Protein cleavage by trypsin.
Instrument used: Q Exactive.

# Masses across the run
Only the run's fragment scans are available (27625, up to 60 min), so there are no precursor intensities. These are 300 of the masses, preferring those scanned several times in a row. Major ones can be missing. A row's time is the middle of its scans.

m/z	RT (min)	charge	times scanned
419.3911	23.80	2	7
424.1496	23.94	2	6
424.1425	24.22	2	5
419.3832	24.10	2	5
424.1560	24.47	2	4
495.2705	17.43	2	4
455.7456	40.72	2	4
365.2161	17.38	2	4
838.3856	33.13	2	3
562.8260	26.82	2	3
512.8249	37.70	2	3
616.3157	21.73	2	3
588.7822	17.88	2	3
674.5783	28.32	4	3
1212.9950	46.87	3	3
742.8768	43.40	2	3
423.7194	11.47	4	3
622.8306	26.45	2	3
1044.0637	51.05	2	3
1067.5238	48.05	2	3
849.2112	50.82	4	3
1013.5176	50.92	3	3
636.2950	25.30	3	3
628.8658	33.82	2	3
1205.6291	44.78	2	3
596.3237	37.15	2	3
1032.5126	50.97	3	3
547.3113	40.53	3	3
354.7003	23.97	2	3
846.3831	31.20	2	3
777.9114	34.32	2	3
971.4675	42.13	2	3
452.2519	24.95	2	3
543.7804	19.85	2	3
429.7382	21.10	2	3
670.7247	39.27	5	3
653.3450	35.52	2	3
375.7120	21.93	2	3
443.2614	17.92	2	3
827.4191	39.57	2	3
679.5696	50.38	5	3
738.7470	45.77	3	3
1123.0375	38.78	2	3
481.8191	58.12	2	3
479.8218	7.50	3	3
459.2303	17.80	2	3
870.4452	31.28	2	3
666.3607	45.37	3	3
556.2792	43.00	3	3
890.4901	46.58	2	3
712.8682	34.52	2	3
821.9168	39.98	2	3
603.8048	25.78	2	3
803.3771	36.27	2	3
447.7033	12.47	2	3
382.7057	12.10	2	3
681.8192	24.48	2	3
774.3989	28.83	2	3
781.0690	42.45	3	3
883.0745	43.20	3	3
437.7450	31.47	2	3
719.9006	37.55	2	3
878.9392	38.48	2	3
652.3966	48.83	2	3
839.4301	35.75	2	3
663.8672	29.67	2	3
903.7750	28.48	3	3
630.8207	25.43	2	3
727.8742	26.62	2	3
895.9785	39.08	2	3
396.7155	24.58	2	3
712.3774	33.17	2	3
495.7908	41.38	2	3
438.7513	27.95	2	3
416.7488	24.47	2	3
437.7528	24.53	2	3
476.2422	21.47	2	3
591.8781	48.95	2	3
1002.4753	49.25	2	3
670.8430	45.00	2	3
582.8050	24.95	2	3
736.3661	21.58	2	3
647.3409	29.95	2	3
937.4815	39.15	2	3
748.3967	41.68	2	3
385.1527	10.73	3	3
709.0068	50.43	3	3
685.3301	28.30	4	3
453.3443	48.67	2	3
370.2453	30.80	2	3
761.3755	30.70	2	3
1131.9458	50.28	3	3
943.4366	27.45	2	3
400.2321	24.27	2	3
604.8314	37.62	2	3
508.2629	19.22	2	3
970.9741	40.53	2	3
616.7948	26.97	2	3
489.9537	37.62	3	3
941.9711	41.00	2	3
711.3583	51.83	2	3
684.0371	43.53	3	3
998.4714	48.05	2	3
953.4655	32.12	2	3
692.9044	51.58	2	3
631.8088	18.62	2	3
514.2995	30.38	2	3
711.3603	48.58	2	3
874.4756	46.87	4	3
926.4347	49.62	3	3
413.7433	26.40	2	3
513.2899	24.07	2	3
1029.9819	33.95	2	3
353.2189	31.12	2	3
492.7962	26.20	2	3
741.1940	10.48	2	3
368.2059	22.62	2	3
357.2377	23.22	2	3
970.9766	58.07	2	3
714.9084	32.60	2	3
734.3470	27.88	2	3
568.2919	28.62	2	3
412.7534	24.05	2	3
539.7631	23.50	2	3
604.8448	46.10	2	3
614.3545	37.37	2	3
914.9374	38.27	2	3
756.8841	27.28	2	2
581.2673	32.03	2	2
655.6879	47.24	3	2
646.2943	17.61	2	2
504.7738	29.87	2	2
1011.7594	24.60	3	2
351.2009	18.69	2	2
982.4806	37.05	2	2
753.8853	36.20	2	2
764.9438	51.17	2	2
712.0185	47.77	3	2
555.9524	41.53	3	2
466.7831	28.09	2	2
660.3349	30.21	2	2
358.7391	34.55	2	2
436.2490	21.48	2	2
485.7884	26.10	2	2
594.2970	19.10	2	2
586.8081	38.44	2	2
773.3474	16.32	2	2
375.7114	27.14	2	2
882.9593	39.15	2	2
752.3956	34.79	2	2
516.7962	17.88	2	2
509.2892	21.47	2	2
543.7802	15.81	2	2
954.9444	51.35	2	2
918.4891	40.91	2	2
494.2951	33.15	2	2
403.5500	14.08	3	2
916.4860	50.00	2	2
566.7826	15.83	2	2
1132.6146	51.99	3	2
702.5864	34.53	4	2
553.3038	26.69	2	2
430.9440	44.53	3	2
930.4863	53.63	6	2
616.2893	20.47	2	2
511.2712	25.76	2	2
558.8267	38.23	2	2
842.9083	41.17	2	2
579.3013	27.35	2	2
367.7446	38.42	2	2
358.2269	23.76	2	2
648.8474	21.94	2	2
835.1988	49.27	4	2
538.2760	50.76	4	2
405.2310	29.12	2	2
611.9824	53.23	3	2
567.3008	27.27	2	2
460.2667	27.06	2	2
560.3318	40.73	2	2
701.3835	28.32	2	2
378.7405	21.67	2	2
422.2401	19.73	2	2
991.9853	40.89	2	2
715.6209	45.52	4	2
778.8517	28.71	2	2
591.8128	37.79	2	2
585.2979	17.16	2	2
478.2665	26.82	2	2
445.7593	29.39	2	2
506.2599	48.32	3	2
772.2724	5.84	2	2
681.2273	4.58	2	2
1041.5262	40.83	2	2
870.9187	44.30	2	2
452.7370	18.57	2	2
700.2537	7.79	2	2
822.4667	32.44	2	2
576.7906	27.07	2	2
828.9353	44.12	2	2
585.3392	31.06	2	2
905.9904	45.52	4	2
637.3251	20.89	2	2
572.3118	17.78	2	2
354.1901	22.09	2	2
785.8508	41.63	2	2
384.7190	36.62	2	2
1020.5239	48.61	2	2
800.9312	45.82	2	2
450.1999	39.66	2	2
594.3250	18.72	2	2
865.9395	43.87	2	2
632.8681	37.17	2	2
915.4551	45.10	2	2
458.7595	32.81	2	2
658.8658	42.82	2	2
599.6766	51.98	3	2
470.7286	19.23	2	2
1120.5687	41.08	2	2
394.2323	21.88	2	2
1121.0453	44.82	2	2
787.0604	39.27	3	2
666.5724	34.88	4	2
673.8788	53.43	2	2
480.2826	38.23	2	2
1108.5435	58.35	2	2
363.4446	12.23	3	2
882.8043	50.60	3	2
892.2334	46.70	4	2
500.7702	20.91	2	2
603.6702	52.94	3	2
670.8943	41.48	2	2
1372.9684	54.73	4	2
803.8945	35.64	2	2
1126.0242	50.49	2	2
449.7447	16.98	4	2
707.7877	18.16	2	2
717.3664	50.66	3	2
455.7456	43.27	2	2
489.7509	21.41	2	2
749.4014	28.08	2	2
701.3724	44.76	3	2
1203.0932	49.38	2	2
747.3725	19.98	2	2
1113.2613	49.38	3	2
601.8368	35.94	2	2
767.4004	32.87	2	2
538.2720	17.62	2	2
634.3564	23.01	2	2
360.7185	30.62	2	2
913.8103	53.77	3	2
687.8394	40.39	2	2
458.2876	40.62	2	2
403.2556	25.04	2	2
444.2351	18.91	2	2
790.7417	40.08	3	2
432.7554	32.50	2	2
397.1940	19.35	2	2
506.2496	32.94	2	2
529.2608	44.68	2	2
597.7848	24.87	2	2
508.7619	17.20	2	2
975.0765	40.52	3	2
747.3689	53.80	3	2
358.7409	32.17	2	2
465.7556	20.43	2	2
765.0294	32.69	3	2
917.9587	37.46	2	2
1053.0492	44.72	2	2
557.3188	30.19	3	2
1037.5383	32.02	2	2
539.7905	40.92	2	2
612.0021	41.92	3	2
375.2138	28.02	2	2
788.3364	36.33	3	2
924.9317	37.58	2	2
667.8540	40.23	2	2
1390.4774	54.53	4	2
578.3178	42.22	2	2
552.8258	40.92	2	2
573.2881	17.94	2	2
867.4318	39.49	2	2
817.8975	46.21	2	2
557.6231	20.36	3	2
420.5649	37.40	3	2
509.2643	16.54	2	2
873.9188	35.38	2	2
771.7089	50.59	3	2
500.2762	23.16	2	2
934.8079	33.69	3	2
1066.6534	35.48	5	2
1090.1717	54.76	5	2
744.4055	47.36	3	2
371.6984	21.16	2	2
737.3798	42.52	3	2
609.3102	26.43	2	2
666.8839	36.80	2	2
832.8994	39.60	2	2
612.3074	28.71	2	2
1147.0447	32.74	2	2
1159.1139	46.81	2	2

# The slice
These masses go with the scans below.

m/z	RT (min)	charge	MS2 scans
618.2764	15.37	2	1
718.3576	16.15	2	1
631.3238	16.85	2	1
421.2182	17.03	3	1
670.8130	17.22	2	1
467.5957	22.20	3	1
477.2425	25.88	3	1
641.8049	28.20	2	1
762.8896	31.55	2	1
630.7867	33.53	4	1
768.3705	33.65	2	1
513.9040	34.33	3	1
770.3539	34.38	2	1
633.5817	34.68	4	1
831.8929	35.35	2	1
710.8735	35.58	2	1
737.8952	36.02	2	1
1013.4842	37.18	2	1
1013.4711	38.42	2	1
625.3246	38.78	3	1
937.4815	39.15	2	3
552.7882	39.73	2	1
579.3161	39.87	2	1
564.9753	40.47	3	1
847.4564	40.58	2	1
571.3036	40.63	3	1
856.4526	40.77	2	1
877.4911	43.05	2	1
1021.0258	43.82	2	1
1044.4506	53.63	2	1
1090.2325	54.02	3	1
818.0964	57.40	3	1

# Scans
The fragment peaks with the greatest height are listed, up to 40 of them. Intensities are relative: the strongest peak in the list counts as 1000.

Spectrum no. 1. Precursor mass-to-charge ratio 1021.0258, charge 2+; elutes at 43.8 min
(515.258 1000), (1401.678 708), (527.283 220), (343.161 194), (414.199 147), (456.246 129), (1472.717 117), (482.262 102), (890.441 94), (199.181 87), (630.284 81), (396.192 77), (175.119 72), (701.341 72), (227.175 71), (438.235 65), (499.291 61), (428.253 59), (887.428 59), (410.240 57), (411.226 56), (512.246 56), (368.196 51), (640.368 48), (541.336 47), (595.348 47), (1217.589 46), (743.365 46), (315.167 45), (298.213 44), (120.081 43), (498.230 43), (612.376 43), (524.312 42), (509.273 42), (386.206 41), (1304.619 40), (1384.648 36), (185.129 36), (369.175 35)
Potential peptides:
- ILGGDLAPSGGNVFLDPNER | 0.99
Assignments: y4 = 515.26, y13 = 1401.68, internal LGGD = 343.16, b5 = 456.25, y14 = 1472.72, y7 = 890.44, a2 = 199.18, y5 = 630.28, y1 = 175.12, y13(2+) = 701.34, b2 = 227.18, b5-H2O = 438.24, a5 = 428.25, internal PSGGNV = 512.25, b7 = 640.37, y11 = 1217.59, y6 = 743.37, immonium F = 120.08, y4-NH3 = 498.23, a7 = 612.38, y12 = 1304.62, y13-NH3 = 1384.65, internal LA = 185.13

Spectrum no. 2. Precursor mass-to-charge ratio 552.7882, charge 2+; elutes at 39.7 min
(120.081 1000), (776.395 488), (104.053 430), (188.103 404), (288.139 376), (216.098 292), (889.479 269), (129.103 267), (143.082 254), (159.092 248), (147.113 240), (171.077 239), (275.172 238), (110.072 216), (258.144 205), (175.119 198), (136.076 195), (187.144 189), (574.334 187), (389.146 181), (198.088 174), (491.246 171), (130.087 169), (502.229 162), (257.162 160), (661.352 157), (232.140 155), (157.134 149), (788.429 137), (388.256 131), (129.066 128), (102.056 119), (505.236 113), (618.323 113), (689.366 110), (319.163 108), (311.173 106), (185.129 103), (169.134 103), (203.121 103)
Potential peptides:
- NTLSDWLQK | 0.99
Assignments: y6 = 776.40, a2 = 188.10, b2 = 216.10, y7 = 889.48, y1-H2O = 129.10, immonium W = 159.09, y1 = 147.11, y2 = 275.17, y2-NH3 = 258.14, y4 = 574.33, internal SDW = 389.15, b2-H2O = 198.09, y1-NH3 = 130.09, internal LSDW = 502.23, y2-H2O = 257.16, y3 = 388.26, y5 = 689.37, b3-H2O = 311.17

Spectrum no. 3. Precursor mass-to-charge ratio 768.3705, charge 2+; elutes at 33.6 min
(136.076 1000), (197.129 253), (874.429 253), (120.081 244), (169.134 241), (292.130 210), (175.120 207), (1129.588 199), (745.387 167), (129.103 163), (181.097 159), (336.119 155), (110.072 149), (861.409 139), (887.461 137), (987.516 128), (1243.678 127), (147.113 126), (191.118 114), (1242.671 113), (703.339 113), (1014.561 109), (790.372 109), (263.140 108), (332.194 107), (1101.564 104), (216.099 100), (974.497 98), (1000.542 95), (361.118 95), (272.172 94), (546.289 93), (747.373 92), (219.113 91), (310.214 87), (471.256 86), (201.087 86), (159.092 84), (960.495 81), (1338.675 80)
Potential peptides:
- DGYAELNNLDVNAK | 0.99
Assignments: immonium Y = 136.08, internal GYA = 292.13, y10 = 1129.59, y1-H2O = 129.10, b3 = 336.12, y8 = 887.46, y1 = 147.11, y3 = 332.19, y9 = 1000.54, y5 = 546.29

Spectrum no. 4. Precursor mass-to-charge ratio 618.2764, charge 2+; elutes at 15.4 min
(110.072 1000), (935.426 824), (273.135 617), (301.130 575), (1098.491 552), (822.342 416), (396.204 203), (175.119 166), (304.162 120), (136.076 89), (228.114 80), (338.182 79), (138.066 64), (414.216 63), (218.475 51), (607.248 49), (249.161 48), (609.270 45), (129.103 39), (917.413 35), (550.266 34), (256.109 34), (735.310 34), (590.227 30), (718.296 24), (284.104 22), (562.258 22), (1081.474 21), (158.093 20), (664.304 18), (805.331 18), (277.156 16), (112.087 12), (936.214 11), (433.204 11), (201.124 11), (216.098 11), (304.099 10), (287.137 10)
Potential peptides:
- HYISQC(+71.04)EER | 0.99
Assignments: immonium H = 110.07, y7 = 935.43, a2 = 273.14, b2 = 301.13, y8 = 1098.49, y6 = 822.34, b3-H2O = 396.20, y1 = 175.12, y2 = 304.16, immonium Y = 136.08, b3 = 414.22, y4 = 607.25, internal YI-CO = 249.16, precursor-H2O(2+) = 609.27, y7-H2O = 917.41, y5 = 735.31, y4-NH3 = 590.23, y1-NH3 = 158.09, internal YI = 277.16, immonium R-NH3 = 112.09, y3 = 433.20, internal IS = 201.12, internal SQ = 216.10, internal C(+71.04)E = 304.10, y2-NH3 = 287.14

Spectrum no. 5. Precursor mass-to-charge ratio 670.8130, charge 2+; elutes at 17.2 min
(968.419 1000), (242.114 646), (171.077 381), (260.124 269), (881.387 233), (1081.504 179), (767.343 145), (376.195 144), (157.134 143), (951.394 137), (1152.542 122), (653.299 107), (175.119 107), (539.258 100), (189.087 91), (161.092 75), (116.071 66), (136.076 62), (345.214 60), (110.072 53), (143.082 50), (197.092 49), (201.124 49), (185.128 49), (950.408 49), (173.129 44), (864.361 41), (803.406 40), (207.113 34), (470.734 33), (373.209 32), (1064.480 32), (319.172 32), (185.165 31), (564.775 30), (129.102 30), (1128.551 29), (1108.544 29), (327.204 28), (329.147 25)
Potential peptides:
- STAISNNNYGGSR | 0.99
Assignments: y9 = 968.42, b3-H2O = 242.11, b2-H2O = 171.08, b3 = 260.12, y8 = 881.39, y10 = 1081.50, y7 = 767.34, y4 = 376.20, internal AI-CO = 157.13, y9-NH3 = 951.39, y11 = 1152.54, y6 = 653.30, y1 = 175.12, y5 = 539.26, b2 = 189.09, a2 = 161.09, immonium Y = 136.08, a4 = 345.21, internal IS = 201.12, internal AI = 185.13, y9-H2O = 950.41, internal IS-CO = 173.13, y8-NH3 = 864.36, b4 = 373.21, y10-NH3 = 1064.48, y3 = 319.17

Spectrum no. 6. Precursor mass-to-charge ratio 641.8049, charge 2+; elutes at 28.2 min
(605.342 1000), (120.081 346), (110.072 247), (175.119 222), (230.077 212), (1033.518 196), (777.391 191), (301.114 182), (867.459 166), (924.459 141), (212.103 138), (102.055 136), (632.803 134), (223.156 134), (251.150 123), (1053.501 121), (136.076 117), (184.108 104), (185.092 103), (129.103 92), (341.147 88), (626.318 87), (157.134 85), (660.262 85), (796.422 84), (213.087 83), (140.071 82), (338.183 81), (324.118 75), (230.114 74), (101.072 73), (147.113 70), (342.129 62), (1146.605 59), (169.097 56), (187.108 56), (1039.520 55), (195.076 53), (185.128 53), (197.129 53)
Potential peptides:
- QTEFGDPAVYR | 0.90
Assignments: y5 = 605.34, immonium F = 120.08, y1 = 175.12, y7 = 777.39, y8 = 924.46, b2-H2O = 212.10, immonium E = 102.06, precursor-H2O(2+) = 632.80, y9 = 1053.50, immonium Y = 136.08, b3-H2O = 341.15, b6-H2O = 660.26, b2-NH3 = 213.09, y2 = 338.18, b2 = 230.11, a1 = 101.07, b3-NH3 = 342.13, internal PA = 169.10
Probable co-eluting peptide: DGGAIAAVHAGWR (2+, m/z 640.83): b3 = 230.08, b4 = 301.11, y5 = 626.32, y7 = 796.42, y8 = 867.46

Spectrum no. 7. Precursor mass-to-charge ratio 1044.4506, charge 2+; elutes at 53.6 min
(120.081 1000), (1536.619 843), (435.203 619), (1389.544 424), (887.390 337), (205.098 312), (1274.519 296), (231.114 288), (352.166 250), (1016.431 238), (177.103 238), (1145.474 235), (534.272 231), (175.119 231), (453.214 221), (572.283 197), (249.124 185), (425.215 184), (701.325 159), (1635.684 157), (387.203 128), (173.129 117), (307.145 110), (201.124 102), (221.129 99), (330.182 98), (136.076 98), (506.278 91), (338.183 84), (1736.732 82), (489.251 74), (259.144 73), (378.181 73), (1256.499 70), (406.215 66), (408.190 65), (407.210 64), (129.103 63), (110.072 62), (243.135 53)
Potential peptides:
- GFFTVFDEEEGEEFSYR | 0.99
Assignments: immonium F = 120.08, y12 = 1536.62, b4-H2O = 435.20, y11 = 1389.54, y7 = 887.39, b2 = 205.10, y10 = 1274.52, internal FT-H2O = 231.11, b3 = 352.17, y8 = 1016.43, a2 = 177.10, y9 = 1145.47, b5-H2O = 534.27, y1 = 175.12, b4 = 453.21, y4 = 572.28, internal FT = 249.12, y3 = 425.22, y5 = 701.33, y13 = 1635.68, internal TV-CO = 173.13, internal TV = 201.12, internal FT-CO = 221.13, immonium Y = 136.08, y2 = 338.18, y14 = 1736.73, y10-H2O = 1256.50, y3-NH3 = 408.19

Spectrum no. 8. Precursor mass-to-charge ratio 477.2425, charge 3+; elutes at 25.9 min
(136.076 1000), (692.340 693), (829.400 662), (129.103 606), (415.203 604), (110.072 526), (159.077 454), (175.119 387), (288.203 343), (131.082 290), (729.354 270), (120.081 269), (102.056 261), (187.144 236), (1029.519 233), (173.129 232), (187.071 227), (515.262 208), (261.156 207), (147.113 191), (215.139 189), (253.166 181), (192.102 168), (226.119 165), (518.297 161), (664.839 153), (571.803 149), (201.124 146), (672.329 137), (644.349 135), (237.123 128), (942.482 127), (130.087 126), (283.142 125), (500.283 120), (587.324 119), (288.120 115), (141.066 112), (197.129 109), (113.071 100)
Potential peptides:
- TGELSIHC(+71.04)TELR | 0.99
Assignments: y5 = 692.34, y6 = 829.40, y6(2+) = 415.20, immonium H = 110.07, b2 = 159.08, y1 = 175.12, y2 = 288.20, a2 = 131.08, immonium E = 102.06, y8 = 1029.52, internal LS-CO = 173.13, internal GE = 187.07, y8(2+) = 515.26, y4 = 518.30, y11(2+) = 664.84, y9(2+) = 571.80, internal LS = 201.12, y7 = 942.48, y4-H2O = 500.28, b3 = 288.12, b2-H2O = 141.07

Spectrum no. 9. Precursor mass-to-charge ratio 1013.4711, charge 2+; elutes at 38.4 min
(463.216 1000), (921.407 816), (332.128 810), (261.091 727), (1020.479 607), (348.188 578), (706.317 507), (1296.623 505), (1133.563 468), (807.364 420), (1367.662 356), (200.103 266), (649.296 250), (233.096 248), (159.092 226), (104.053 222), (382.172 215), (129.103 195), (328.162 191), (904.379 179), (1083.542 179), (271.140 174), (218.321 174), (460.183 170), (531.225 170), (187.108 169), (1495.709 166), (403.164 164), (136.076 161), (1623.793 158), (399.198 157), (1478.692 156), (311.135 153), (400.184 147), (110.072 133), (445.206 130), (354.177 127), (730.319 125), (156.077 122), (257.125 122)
Potential peptides:
- MEAAGAQAYLVNTGWN(+0.98)GSGK | 0.99
Assignments: y5 = 463.22, y9 = 921.41, b3 = 332.13, b2 = 261.09, y10 = 1020.48, y4 = 348.19, y7 = 706.32, y12 = 1296.62, y11 = 1133.56, y8 = 807.36, y13 = 1367.66, internal AQ = 200.10, y6 = 649.30, a2 = 233.10, immonium W = 159.09, immonium M = 104.05, y1-H2O = 129.10, internal AGAQ = 328.16, y9-NH3 = 904.38, internal AQA = 271.14, b5 = 460.18, b6 = 531.23, y2-NH3 = 187.11, y14 = 1495.71, b4 = 403.16, immonium Y = 136.08, y14-NH3 = 1478.69, y5-H2O = 445.21, b8 = 730.32, internal GAQ = 257.13

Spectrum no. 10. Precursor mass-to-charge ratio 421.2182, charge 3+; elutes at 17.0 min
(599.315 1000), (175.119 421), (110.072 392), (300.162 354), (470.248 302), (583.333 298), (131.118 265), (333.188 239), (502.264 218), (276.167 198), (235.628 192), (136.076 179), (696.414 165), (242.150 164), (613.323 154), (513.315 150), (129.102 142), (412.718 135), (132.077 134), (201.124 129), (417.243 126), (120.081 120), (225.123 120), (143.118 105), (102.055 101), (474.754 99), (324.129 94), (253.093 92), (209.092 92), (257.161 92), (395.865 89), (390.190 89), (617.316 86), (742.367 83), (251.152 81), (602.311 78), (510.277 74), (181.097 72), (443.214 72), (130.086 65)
Potential peptides:
- NQADHLIHGTR | 0.99
Assignments: y1 = 175.12, immonium H = 110.07, y4 = 470.25, y5 = 583.33, y3 = 333.19, y2 = 276.17, y4(2+) = 235.63, y6 = 696.41, y7(2+) = 417.24, y8(2+) = 474.75, internal ADH = 324.13, y9(2+) = 510.28

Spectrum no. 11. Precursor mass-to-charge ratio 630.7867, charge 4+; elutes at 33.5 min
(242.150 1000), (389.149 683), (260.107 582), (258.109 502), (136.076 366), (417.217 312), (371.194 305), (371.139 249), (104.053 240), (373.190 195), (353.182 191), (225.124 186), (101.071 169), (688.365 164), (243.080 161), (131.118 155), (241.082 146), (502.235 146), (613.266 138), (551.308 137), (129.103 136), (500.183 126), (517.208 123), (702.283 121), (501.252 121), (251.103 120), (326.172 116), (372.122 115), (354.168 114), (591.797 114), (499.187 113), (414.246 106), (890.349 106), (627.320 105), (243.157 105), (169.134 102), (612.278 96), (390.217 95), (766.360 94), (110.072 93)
Potential peptides:
- EHSGAYGMGVDYAYTMVHHAPAR | 0.90
Assignments: immonium Y = 136.08, immonium M = 104.05, y6 = 688.37, y5 = 551.31, b7 = 702.28, y10(2+) = 591.80, y4 = 414.25, b9 = 890.35, y11(2+) = 627.32, y13(2+) = 766.36, immonium H = 110.07

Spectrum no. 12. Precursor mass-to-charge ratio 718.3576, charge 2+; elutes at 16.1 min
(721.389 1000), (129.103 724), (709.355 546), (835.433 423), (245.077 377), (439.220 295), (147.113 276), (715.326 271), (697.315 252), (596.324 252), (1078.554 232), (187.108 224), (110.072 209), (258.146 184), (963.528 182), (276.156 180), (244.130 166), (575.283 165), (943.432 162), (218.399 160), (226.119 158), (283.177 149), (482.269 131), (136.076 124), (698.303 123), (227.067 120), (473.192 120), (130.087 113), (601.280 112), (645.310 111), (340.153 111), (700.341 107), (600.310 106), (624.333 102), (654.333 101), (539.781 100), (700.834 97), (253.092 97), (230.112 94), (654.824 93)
Potential peptides:
- EDLDKNPGKYEK | 0.99
Assignments: y6 = 721.39, y1-H2O = 129.10, precursor-H2O(2+) = 709.36, y7 = 835.43, b2 = 245.08, y3 = 439.22, y1 = 147.11, b6 = 715.33, b6-H2O = 697.32, y10(2+) = 596.32, y9 = 1078.55, y2-H2O = 258.15, y8 = 963.53, y2 = 276.16, internal DK = 244.13, internal PGKYE = 575.28, internal PGK = 283.18, y8(2+) = 482.27, immonium Y = 136.08, b6-NH3 = 698.30, b2-H2O = 227.07, b4 = 473.19, y1-NH3 = 130.09, b5 = 601.28, b11(2+) = 645.31, b3-H2O = 340.15, y5 = 624.33, y9(2+) = 539.78

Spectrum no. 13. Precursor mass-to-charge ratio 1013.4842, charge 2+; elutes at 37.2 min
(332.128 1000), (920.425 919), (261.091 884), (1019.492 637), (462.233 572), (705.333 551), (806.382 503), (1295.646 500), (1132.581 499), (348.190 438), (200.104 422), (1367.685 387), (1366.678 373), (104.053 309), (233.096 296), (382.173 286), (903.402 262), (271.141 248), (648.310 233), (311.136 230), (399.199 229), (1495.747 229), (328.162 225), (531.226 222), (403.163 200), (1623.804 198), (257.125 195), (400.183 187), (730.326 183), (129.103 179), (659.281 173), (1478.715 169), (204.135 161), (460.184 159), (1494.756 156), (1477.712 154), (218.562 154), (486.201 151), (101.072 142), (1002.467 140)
Potential peptides:
- MEAAGAQAYLVNTGWNGSGK at M+1 | 0.99
Assignments: b3 = 332.13, y9 = 920.43, b2 = 261.09, y10 = 1019.49, y5 = 462.23, y7 = 705.33, y8 = 806.38, y12 = 1295.65, y11 = 1132.58, y4 = 348.19, internal AQ = 200.10, y13 13C = 1367.69, y13 = 1366.68, immonium M = 104.05, a2 = 233.10, y9-NH3 = 903.40, internal AQA = 271.14, y6 = 648.31, y14 13C = 1495.75, internal AGAQ = 328.16, b6 = 531.23, b4 = 403.16, internal GAQ = 257.13, b8 = 730.33, y1-H2O = 129.10, b7 = 659.28, y14-NH3 13C = 1478.72, y2 = 204.14, b5 = 460.18, y14 = 1494.76, y14-NH3 = 1477.71, immonium Q = 101.07, y10-NH3 = 1002.47

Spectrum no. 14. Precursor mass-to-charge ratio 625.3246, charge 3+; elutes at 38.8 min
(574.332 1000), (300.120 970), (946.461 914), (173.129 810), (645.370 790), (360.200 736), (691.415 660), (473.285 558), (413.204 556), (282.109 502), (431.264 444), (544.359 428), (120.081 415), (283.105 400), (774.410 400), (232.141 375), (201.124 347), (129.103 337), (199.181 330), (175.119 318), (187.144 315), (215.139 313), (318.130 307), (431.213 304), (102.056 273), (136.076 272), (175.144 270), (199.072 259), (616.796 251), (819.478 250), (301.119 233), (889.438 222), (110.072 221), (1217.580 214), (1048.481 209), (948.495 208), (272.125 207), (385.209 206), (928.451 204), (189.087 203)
Potential peptides:
- DTTIIIDGVGDEATIQGR | 0.99
Assignments: y5 = 574.33, b3-H2O = 300.12, y9 = 946.46, y6 = 645.37, y3 = 360.20, y4 = 473.29, b4-H2O = 413.20, y7 = 774.41, y2 = 232.14, y1 = 175.12, internal TI-CO = 187.14, internal TI = 215.14, b3 = 318.13, b4 = 431.21, immonium E = 102.06, b2-H2O = 199.07, y8 = 889.44, y12 = 1217.58, internal DGV = 272.13, internal IDGV = 385.21, y9-H2O = 928.45, a2 = 189.09

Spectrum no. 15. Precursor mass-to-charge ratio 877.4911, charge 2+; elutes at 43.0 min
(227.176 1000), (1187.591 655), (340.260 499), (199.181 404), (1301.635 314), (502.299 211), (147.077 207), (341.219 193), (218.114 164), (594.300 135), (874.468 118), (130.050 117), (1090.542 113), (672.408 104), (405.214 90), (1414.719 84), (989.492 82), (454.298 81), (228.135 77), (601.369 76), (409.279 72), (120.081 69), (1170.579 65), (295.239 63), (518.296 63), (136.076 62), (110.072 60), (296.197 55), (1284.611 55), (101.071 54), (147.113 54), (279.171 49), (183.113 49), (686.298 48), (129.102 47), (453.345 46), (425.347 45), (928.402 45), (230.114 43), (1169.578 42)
Potential peptides:
- LLLINPTDSDAVGNAIK | 0.99
Assignments: b2 = 227.18, y12 = 1187.59, b3 = 340.26, a2 = 199.18, y13 = 1301.64, y5 = 502.30, internal LIN = 341.22, y12(2+) = 594.30, y9 = 874.47, y11 = 1090.54, y7 = 672.41, y14 = 1414.72, y10 = 989.49, internal IN = 228.14, y6 = 601.37, y13-NH3 = 1284.61, y1 = 147.11, y1-H2O = 129.10, b4 = 453.35, a4 = 425.35, y12-H2O = 1169.58

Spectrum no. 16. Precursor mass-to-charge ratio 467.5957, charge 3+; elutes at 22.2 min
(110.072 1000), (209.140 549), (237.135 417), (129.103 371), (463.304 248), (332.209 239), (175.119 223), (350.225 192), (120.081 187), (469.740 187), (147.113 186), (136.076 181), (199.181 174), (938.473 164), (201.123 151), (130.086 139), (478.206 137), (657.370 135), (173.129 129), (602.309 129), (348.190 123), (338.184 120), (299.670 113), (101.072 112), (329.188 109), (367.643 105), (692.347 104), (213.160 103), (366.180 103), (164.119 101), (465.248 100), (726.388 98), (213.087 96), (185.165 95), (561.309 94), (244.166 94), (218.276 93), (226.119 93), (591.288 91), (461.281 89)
Potential peptides:
- HVLIPDAGHISNK | 0.99
Assignments: immonium H = 110.07, a2 = 209.14, b2 = 237.14, y1-H2O = 129.10, b4 = 463.30, b3-H2O = 332.21, y9(2+) = 469.74, y1 = 147.11, y9 = 938.47, internal IS = 201.12, y1-NH3 = 130.09, internal PDAGH = 478.21, b6-H2O = 657.37, internal IS-CO = 173.13, y3 = 348.19, internal HIS = 338.18, y5(2+) = 299.67, b6-H2O(2+) = 329.19, internal VL = 213.16, y7 = 726.39, internal PD = 213.09, internal VL-CO = 185.17, internal PDAGHI = 591.29

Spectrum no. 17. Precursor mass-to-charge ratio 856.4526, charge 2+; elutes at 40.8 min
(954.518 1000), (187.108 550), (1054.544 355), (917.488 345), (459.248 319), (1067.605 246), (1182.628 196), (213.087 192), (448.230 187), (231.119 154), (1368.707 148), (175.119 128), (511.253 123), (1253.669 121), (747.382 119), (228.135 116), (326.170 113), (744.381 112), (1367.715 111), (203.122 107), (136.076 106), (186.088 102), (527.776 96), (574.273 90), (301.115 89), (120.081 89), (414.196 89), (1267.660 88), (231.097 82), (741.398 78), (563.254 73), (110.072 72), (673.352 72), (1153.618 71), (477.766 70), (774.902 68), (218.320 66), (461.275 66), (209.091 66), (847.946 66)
Potential peptides:
- VMLTNVHGIALDSWR | 0.99
Assignments: y9 = 1054.54, y8 = 917.49, y8(2+) = 459.25, y3 = 448.23, b2 = 231.12, y12 = 1368.71, y1 = 175.12, y6 = 747.38, a2 = 203.12, y9(2+) = 527.78, y11 = 1267.66, y13(2+) = 741.40, y4 = 563.25, immonium H = 110.07, y10 = 1153.62, precursor-NH3(2+) = 847.95

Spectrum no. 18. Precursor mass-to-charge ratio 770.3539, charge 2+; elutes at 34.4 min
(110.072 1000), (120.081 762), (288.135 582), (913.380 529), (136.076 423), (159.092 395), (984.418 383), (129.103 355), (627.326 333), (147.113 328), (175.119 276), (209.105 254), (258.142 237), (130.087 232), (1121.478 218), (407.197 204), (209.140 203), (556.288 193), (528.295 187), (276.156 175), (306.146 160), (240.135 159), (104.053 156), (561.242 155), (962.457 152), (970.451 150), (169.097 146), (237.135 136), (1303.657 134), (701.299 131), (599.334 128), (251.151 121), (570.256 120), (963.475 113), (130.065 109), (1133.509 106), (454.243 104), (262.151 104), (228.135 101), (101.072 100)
Potential peptides:
- GTFLHAPDMYMEK | 0.99
Assignments: immonium H = 110.07, immonium F = 120.08, b3-H2O = 288.14, y7 = 913.38, immonium Y = 136.08, y8 = 984.42, y1-H2O = 129.10, b6 = 627.33, y1 = 147.11, internal HA = 209.11, y2-H2O = 258.14, y1-NH3 = 130.09, y9 = 1121.48, y3 = 407.20, b5 = 556.29, a5 = 528.30, y2 = 276.16, b3 = 306.15, immonium M = 104.05, y9(2+) = 561.24, b9 = 970.45, internal AP = 169.10, y5 = 701.30, a6 = 599.33, internal LH = 251.15, y4 = 570.26, b10 = 1133.51

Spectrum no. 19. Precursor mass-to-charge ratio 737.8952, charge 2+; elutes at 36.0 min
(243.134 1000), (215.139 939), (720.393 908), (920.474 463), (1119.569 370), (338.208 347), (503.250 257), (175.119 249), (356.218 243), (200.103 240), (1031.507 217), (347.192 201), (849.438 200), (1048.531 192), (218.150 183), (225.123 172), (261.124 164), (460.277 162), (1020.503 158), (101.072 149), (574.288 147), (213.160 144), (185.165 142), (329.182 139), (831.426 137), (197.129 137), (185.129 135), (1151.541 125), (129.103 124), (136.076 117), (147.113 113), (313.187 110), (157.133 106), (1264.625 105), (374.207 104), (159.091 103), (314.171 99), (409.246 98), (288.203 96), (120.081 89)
Potential peptides:
- ELLAQAEPYIEAK | 0.99
Assignments: b2 = 243.13, a2 = 215.14, y6 = 720.39, y8 = 920.47, y10 = 1119.57, b3-H2O = 338.21, internal EPYI = 503.25, b3 = 356.22, internal AQ = 200.10, y9-NH3 = 1031.51, y3 = 347.19, y7 = 849.44, y9 = 1048.53, y2 = 218.15, b2-H2O = 225.12, internal PY = 261.12, y4 = 460.28, immonium Q = 101.07, internal PYIEA = 574.29, y3-H2O = 329.18, y7-H2O = 831.43, internal LA = 185.13, y1-H2O = 129.10, immonium Y = 136.08, y1 = 147.11, internal LAQ = 313.19, internal LA-CO = 157.13, internal PYI = 374.21, internal IEA = 314.17, b4-H2O = 409.25

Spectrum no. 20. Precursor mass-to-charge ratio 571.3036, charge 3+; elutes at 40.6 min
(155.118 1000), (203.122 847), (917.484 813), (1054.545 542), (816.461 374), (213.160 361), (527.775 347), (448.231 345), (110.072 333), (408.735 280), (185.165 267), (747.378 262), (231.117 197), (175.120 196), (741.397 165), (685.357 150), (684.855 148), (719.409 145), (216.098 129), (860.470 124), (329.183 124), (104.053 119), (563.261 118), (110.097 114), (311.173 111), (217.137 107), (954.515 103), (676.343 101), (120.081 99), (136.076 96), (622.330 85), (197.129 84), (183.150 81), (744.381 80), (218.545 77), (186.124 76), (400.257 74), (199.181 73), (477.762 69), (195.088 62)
Same neutral mass as scan 17, at another charge and at about the same time. Shared peaks include that scan's y1, y3, y4, y6, y8, y9, y9(2+) and y13(2+).
Potential peptides:
- VMLTNVHGIALDSWR | 0.99
Assignments: a2 = 203.12, y8 = 917.48, y9 = 1054.55, y9(2+) = 527.78, y3 = 448.23, immonium H = 110.07, y6 = 747.38, b2 = 231.12, y1 = 175.12, y13(2+) = 741.40, y12(2+) 13C = 685.36, y12(2+) = 684.86, internal TN = 216.10, y7 = 860.47, internal LTN = 329.18, immonium M = 104.05, y4 = 563.26, internal LTN-H2O = 311.17, y5 = 676.34, internal HG = 195.09

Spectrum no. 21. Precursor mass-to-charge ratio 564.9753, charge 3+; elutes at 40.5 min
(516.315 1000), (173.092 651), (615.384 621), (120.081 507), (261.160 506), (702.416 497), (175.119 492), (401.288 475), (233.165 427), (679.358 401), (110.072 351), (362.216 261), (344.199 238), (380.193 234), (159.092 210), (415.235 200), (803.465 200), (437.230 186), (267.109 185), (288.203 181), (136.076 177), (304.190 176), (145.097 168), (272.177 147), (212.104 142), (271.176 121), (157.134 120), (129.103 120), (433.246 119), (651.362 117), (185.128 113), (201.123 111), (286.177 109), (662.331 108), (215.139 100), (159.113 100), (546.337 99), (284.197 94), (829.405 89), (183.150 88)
Potential peptides:
- WLHELPNTSVDILR | 0.99
Assignments: y4 = 516.32, y5 = 615.38, y6 = 702.42, y1 = 175.12, y3 = 401.29, b5 = 679.36, immonium H = 110.07, internal LHE = 380.19, immonium W = 159.09, y7 = 803.47, b3 = 437.23, internal HE = 267.11, y2 = 288.20, a2 = 272.18, internal PN = 212.10, y2-NH3 = 271.18, a5 = 651.36

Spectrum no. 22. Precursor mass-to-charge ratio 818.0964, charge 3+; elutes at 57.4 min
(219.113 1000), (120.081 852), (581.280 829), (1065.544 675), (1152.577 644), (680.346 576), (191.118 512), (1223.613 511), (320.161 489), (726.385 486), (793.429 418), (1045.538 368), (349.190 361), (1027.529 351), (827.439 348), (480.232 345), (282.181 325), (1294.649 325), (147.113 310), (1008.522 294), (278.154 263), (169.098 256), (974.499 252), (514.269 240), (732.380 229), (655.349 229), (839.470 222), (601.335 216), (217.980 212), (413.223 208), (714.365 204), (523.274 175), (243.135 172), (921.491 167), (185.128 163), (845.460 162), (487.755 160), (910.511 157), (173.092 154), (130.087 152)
Potential peptides:
- FATPALMLEALAASGSQLVTMAMK | 0.99
Assignments: b2 = 219.11, immonium F = 120.08, y5 = 581.28, y10 = 1065.54, y11 = 1152.58, y6 = 680.35, a2 = 191.12, y12 = 1223.61, b3 = 320.16, y7 = 793.43, b10 = 1045.54, y3 = 349.19, b10-H2O = 1027.53, y4 = 480.23, internal PAL = 282.18, y13 = 1294.65, y1 = 147.11, y9 = 1008.52, y2 = 278.15, internal PA = 169.10, b9 = 974.50, b7 = 732.38, internal PALMLE = 655.35, b6 = 601.34, internal PALM = 413.22, b7-H2O = 714.37, internal LE = 243.14, y8 = 921.49, internal AL = 185.13, b8 = 845.46, internal AT = 173.09, y1-NH3 = 130.09

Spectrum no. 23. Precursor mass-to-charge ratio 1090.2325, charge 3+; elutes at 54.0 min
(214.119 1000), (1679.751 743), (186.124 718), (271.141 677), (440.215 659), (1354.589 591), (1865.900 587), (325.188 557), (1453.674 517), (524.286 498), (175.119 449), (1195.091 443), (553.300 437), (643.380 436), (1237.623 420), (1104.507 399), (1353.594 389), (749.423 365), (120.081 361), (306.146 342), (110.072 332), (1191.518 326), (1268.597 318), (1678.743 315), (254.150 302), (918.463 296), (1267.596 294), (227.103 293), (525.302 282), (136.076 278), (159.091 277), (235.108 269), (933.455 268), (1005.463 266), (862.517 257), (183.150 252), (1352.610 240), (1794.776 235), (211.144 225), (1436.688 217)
Potential peptides:
- PLNDLLTLPGVAAQPDTVTDGYVFNHTMIR | 0.90
Assignments: internal AAQ = 271.14, b4 = 440.22, y16 = 1865.90, b3 = 325.19, y12 = 1453.67, internal PGVAAQ = 524.29, y1 = 175.12, y22(2+) = 1195.09, b5 = 553.30, y10 = 1237.62, b7-H2O = 749.42, immonium F = 120.08, immonium H = 110.07, internal PGV = 254.15, y7 = 918.46, a5 = 525.30, immonium Y = 136.08, y16(2+) = 933.46, b8-H2O = 862.52, a2 = 183.15, b2 = 211.14, y12-NH3 = 1436.69

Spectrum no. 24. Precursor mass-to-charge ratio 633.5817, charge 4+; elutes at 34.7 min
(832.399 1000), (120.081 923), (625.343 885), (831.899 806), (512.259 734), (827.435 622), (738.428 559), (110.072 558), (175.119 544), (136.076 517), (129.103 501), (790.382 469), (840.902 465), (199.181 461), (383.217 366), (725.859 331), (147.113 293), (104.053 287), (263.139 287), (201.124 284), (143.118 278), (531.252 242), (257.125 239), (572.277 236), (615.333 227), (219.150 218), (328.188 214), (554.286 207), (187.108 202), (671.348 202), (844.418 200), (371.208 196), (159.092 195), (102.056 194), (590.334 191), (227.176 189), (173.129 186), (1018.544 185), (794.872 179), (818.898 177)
Potential peptides:
- RPVWIATSTHDGEETILLEAHR | 0.90
Assignments: b15-NH3(2+) = 832.40, y5 = 625.34, b15-H2O(2+) = 831.90, y4 = 512.26, y6 = 738.43, immonium H = 110.07, y1 = 175.12, b14(2+) = 790.38, b15(2+) = 840.90, internal IL-CO = 199.18, y3 = 383.22, b13(2+) = 725.86, internal WIA = 371.21, immonium W = 159.09, immonium E = 102.06, internal IL = 227.18

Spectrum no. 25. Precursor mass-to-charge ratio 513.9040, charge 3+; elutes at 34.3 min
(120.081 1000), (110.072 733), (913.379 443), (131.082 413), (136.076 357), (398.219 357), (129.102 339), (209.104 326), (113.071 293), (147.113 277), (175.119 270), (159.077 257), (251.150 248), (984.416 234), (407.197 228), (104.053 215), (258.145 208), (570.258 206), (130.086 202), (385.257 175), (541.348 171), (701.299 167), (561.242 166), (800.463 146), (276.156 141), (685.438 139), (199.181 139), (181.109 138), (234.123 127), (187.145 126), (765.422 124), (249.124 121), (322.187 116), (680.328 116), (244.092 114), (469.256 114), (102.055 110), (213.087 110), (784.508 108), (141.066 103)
The same neutral mass as scan 18, at another charge and at about the same time. Shared peaks include that scan's y1, y2, y3, y4, y5, y7, y8 and y9(2+).
Potential peptides:
- GTFLHAPDMYMEK | 0.99
Assignments: immonium F = 120.08, immonium H = 110.07, y7 = 913.38, a2 = 131.08, immonium Y = 136.08, internal FLH = 398.22, y1-H2O = 129.10, internal HA = 209.10, y1 = 147.11, b2 = 159.08, internal LH = 251.15, y8 = 984.42, y3 = 407.20, immonium M = 104.05, y2-H2O = 258.15, y4 = 570.26, y1-NH3 = 130.09, y5 = 701.30, y9(2+) = 561.24, y2 = 276.16, internal HA-CO = 181.11, internal TF = 249.12, internal LHA = 322.19, internal FLHA = 469.26, immonium E = 102.06, internal PD = 213.09, b2-H2O = 141.07

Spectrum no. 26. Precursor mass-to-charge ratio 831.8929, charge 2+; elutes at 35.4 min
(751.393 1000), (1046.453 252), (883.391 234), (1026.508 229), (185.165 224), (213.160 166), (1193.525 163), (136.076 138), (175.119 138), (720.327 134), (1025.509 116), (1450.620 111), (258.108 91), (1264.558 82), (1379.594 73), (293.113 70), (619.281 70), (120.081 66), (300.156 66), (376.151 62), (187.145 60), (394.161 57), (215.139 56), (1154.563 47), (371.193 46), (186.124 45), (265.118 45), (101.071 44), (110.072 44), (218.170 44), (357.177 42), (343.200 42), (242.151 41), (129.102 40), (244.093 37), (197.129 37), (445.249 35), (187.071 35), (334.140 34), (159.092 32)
Potential peptides:
- VLADAFYYTGNSGER | 0.99
Assignments: y9 = 1046.45, y8 = 883.39, a2 = 185.17, b2 = 213.16, y10 = 1193.53, immonium Y = 136.08, y1 = 175.12, y7 = 720.33, y13 = 1450.62, internal ADA = 258.11, y11 = 1264.56, y12 = 1379.59, y6 = 619.28, immonium F = 120.08, internal LAD = 300.16, internal LADA = 371.19, internal YT = 265.12, internal AD = 187.07, internal DAF = 334.14

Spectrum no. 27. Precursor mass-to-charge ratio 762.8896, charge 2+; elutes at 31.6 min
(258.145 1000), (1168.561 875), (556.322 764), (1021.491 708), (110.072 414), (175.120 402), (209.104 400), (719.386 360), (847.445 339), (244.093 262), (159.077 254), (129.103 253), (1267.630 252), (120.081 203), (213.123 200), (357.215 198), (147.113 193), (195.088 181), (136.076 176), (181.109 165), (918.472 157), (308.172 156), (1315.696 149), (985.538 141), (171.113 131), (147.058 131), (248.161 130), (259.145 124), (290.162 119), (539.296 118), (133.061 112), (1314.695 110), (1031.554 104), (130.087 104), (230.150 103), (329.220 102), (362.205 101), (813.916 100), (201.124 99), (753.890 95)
Potential peptides:
- TGVVFC(+71.04)QYPQGVR | 0.99
Assignments: b3 = 258.15, y9 = 1168.56, y5 = 556.32, y8 = 1021.49, y1 = 175.12, y6 = 719.39, y7 = 847.45, b2 = 159.08, y10 = 1267.63, immonium F = 120.08, b4 = 357.22, immonium Y = 136.08, y5-NH3 = 539.30, a3 = 230.15, a4 = 329.22

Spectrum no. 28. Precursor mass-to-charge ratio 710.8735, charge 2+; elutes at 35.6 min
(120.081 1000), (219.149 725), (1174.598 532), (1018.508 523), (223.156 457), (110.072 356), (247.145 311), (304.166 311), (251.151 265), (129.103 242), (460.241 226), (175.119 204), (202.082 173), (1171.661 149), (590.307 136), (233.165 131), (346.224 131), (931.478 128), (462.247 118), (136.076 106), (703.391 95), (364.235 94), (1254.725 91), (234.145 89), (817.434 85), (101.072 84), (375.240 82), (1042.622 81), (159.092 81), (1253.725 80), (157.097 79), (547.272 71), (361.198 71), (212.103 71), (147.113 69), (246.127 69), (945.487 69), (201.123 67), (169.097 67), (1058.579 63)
Potential peptides:
- FVGVSNNLQTWR | 0.99
Assignments: immonium F = 120.08, a2 = 219.15, y10 = 1174.60, y8 = 1018.51, b2 = 247.15, b3 = 304.17, internal VG-CO = 129.10, y1 = 175.12, internal SN = 202.08, y4 = 590.31, y7 = 931.48, y3 = 462.25, y5 = 703.39, y6 = 817.43, immonium Q = 101.07, immonium W = 159.09, internal VG = 157.10, y2 = 361.20
Probable co-eluting peptide: HILIAVDLSPESK (2+, m/z 711.41): y1 = 147.11, y2 = 234.15, b2 = 251.15, b3 = 364.24, y4 = 460.24, y5 = 547.27, y9 = 945.49, y10 = 1058.58, y11 = 1171.66

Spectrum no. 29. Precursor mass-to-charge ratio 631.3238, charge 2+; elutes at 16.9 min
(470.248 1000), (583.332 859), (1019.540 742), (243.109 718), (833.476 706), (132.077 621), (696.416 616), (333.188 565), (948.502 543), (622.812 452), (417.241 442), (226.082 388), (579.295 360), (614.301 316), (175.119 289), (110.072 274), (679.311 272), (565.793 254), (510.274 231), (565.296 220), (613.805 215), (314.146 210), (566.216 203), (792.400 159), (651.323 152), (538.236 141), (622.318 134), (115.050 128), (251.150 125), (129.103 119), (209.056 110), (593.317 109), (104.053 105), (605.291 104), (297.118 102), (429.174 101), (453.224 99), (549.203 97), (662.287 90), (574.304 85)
Same neutral mass as scan 10, at another charge and at about the same time. The peaks in common include scan 10's y1, y3, y4, y5, y6, y7(2+) and y9(2+).
Potential peptides:
- NQADHLIHGTR | 0.99
Assignments: y4 = 470.25, y5 = 583.33, y9 = 1019.54, b2 = 243.11, y7 = 833.48, y6 = 696.42, y3 = 333.19, y8 = 948.50, precursor-NH3(2+) = 622.81, y7(2+) = 417.24, b2-NH3 = 226.08, y1 = 175.12, immonium H = 110.07, b6 = 679.31, y10-NH3(2+) = 565.79, y9(2+) = 510.27, y10-H2O(2+) = 565.30, b3 = 314.15, b7 = 792.40, a6 = 651.32, precursor-H2O(2+) = 622.32, internal HL = 251.15, b3-NH3 = 297.12, b4 = 429.17, y4-NH3 = 453.22, b5-NH3 = 549.20, b6-NH3 = 662.29, y10(2+) = 574.30

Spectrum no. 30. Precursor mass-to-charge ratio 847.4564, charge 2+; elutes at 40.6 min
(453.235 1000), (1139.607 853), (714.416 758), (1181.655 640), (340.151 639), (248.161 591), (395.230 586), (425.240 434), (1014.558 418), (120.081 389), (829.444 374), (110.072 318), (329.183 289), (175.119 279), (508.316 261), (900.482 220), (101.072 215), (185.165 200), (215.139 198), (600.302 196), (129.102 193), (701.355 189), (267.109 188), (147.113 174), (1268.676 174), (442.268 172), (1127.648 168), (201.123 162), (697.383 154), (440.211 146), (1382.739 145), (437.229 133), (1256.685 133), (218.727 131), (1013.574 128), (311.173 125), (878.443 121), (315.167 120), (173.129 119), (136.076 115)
Potential peptides:
- WLHELPNTSVDILR at M+1 | 0.85
Assignments: y9 = 1014.56, immonium H = 110.07, y1 = 175.12, y8-NH3 = 900.48, y10 = 1127.65, y12(2+) = 697.38, b3 = 437.23, y11 = 1256.69

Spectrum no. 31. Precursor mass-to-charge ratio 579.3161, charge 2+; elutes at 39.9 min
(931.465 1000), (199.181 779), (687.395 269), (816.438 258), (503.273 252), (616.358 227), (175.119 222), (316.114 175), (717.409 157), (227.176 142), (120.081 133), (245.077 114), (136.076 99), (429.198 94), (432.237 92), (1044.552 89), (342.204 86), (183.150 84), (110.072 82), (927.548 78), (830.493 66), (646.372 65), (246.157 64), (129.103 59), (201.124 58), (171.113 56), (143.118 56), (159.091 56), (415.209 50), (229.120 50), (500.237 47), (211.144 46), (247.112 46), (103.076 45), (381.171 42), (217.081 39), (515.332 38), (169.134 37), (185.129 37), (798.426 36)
Potential peptides:
- LIDEAIAWAR | 0.90
Assignments: y8 = 931.47, a2 = 199.18, y6 = 687.40, y7 = 816.44, y4 = 503.27, y5 = 616.36, y1 = 175.12, internal DEA = 316.11, b2 = 227.18, internal DE = 245.08, internal IDEA = 429.20, y3 = 432.24, y9 = 1044.55, b3 = 342.20, y2 = 246.16, internal ID-CO = 201.12, immonium W = 159.09, y3-NH3 = 415.21, internal ID = 229.12, internal DE-CO = 217.08, internal AI = 185.13, y7-H2O = 798.43

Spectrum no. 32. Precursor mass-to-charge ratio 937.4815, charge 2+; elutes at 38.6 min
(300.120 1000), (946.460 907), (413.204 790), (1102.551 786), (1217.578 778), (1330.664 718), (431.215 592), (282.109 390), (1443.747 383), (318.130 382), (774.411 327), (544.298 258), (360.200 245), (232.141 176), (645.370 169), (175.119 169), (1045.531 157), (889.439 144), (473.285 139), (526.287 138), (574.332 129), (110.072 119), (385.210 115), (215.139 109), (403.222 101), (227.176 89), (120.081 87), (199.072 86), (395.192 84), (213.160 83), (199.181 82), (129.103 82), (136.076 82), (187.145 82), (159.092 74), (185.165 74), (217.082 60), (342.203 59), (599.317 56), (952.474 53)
Same neutral mass as scan 14, at another charge and at about the same time. The peaks in common include that scan's y3, y4, y5, y6, y7, y8, y9 and y12.
Potential peptides:
- DTTIIIDGVGDEATIQGR | 0.99
Assignments: b3-H2O = 300.12, y9 = 946.46, b4-H2O = 413.20, y11 = 1102.55, y12 = 1217.58, y13 = 1330.66, b4 = 431.22, y14 = 1443.75, b3 = 318.13, y7 = 774.41, b5 = 544.30, y3 = 360.20, y2 = 232.14, y6 = 645.37, y1 = 175.12, y10 = 1045.53, y8 = 889.44, y4 = 473.29, b5-H2O = 526.29, y5 = 574.33, internal IDGV = 385.21, internal TI = 215.14, a4 = 403.22, internal II = 227.18, b2-H2O = 199.07, internal II-CO = 199.18, internal TI-CO = 187.15, b2 = 217.08, internal IID = 342.20

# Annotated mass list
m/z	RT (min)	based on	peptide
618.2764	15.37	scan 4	HYISQC(+71.04)EER
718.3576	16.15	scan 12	EDLDKNPGKYEK
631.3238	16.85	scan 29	NQADHLIHGTR
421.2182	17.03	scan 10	NQADHLIHGTR
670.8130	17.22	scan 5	STAISNNNYGGSR
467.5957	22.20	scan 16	HVLIPDAGHISNK
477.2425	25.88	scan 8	TGELSIHC(+71.04)TELR
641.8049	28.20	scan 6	QTEFGDPAVYR
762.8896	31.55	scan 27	TGVVFC(+71.04)QYPQGVR
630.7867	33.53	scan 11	EHSGAYGMGVDYAYTMVHHAPAR
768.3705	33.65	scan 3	DGYAELNNLDVNAK
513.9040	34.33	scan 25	GTFLHAPDMYMEK
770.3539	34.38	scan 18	GTFLHAPDMYMEK
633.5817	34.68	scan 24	RPVWIATSTHDGEETILLEAHR
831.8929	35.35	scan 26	VLADAFYYTGNSGER
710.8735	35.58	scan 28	FVGVSNNLQTWR
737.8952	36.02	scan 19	ELLAQAEPYIEAK
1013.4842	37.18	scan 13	MEAAGAQAYLVNTGWNGSGK at M+1
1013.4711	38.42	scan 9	MEAAGAQAYLVNTGWN(+0.98)GSGK
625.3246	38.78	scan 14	DTTIIIDGVGDEATIQGR
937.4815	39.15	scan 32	DTTIIIDGVGDEATIQGR
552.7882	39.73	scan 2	NTLSDWLQK
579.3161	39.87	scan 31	LIDEAIAWAR
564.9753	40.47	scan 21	WLHELPNTSVDILR
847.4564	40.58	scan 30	WLHELPNTSVDILR at M+1
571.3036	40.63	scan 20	VMLTNVHGIALDSWR
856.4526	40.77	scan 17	VMLTNVHGIALDSWR
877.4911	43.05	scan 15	LLLINPTDSDAVGNAIK
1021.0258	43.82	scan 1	ILGGDLAPSGGNVFLDPNER
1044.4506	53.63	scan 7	GFFTVFDEEEGEEFSYR
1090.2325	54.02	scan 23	PLNDLLTLPGVAAQPDTVTDGYVFNHTMIR
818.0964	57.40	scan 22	FATPALMLEALAASGSQLVTMAMK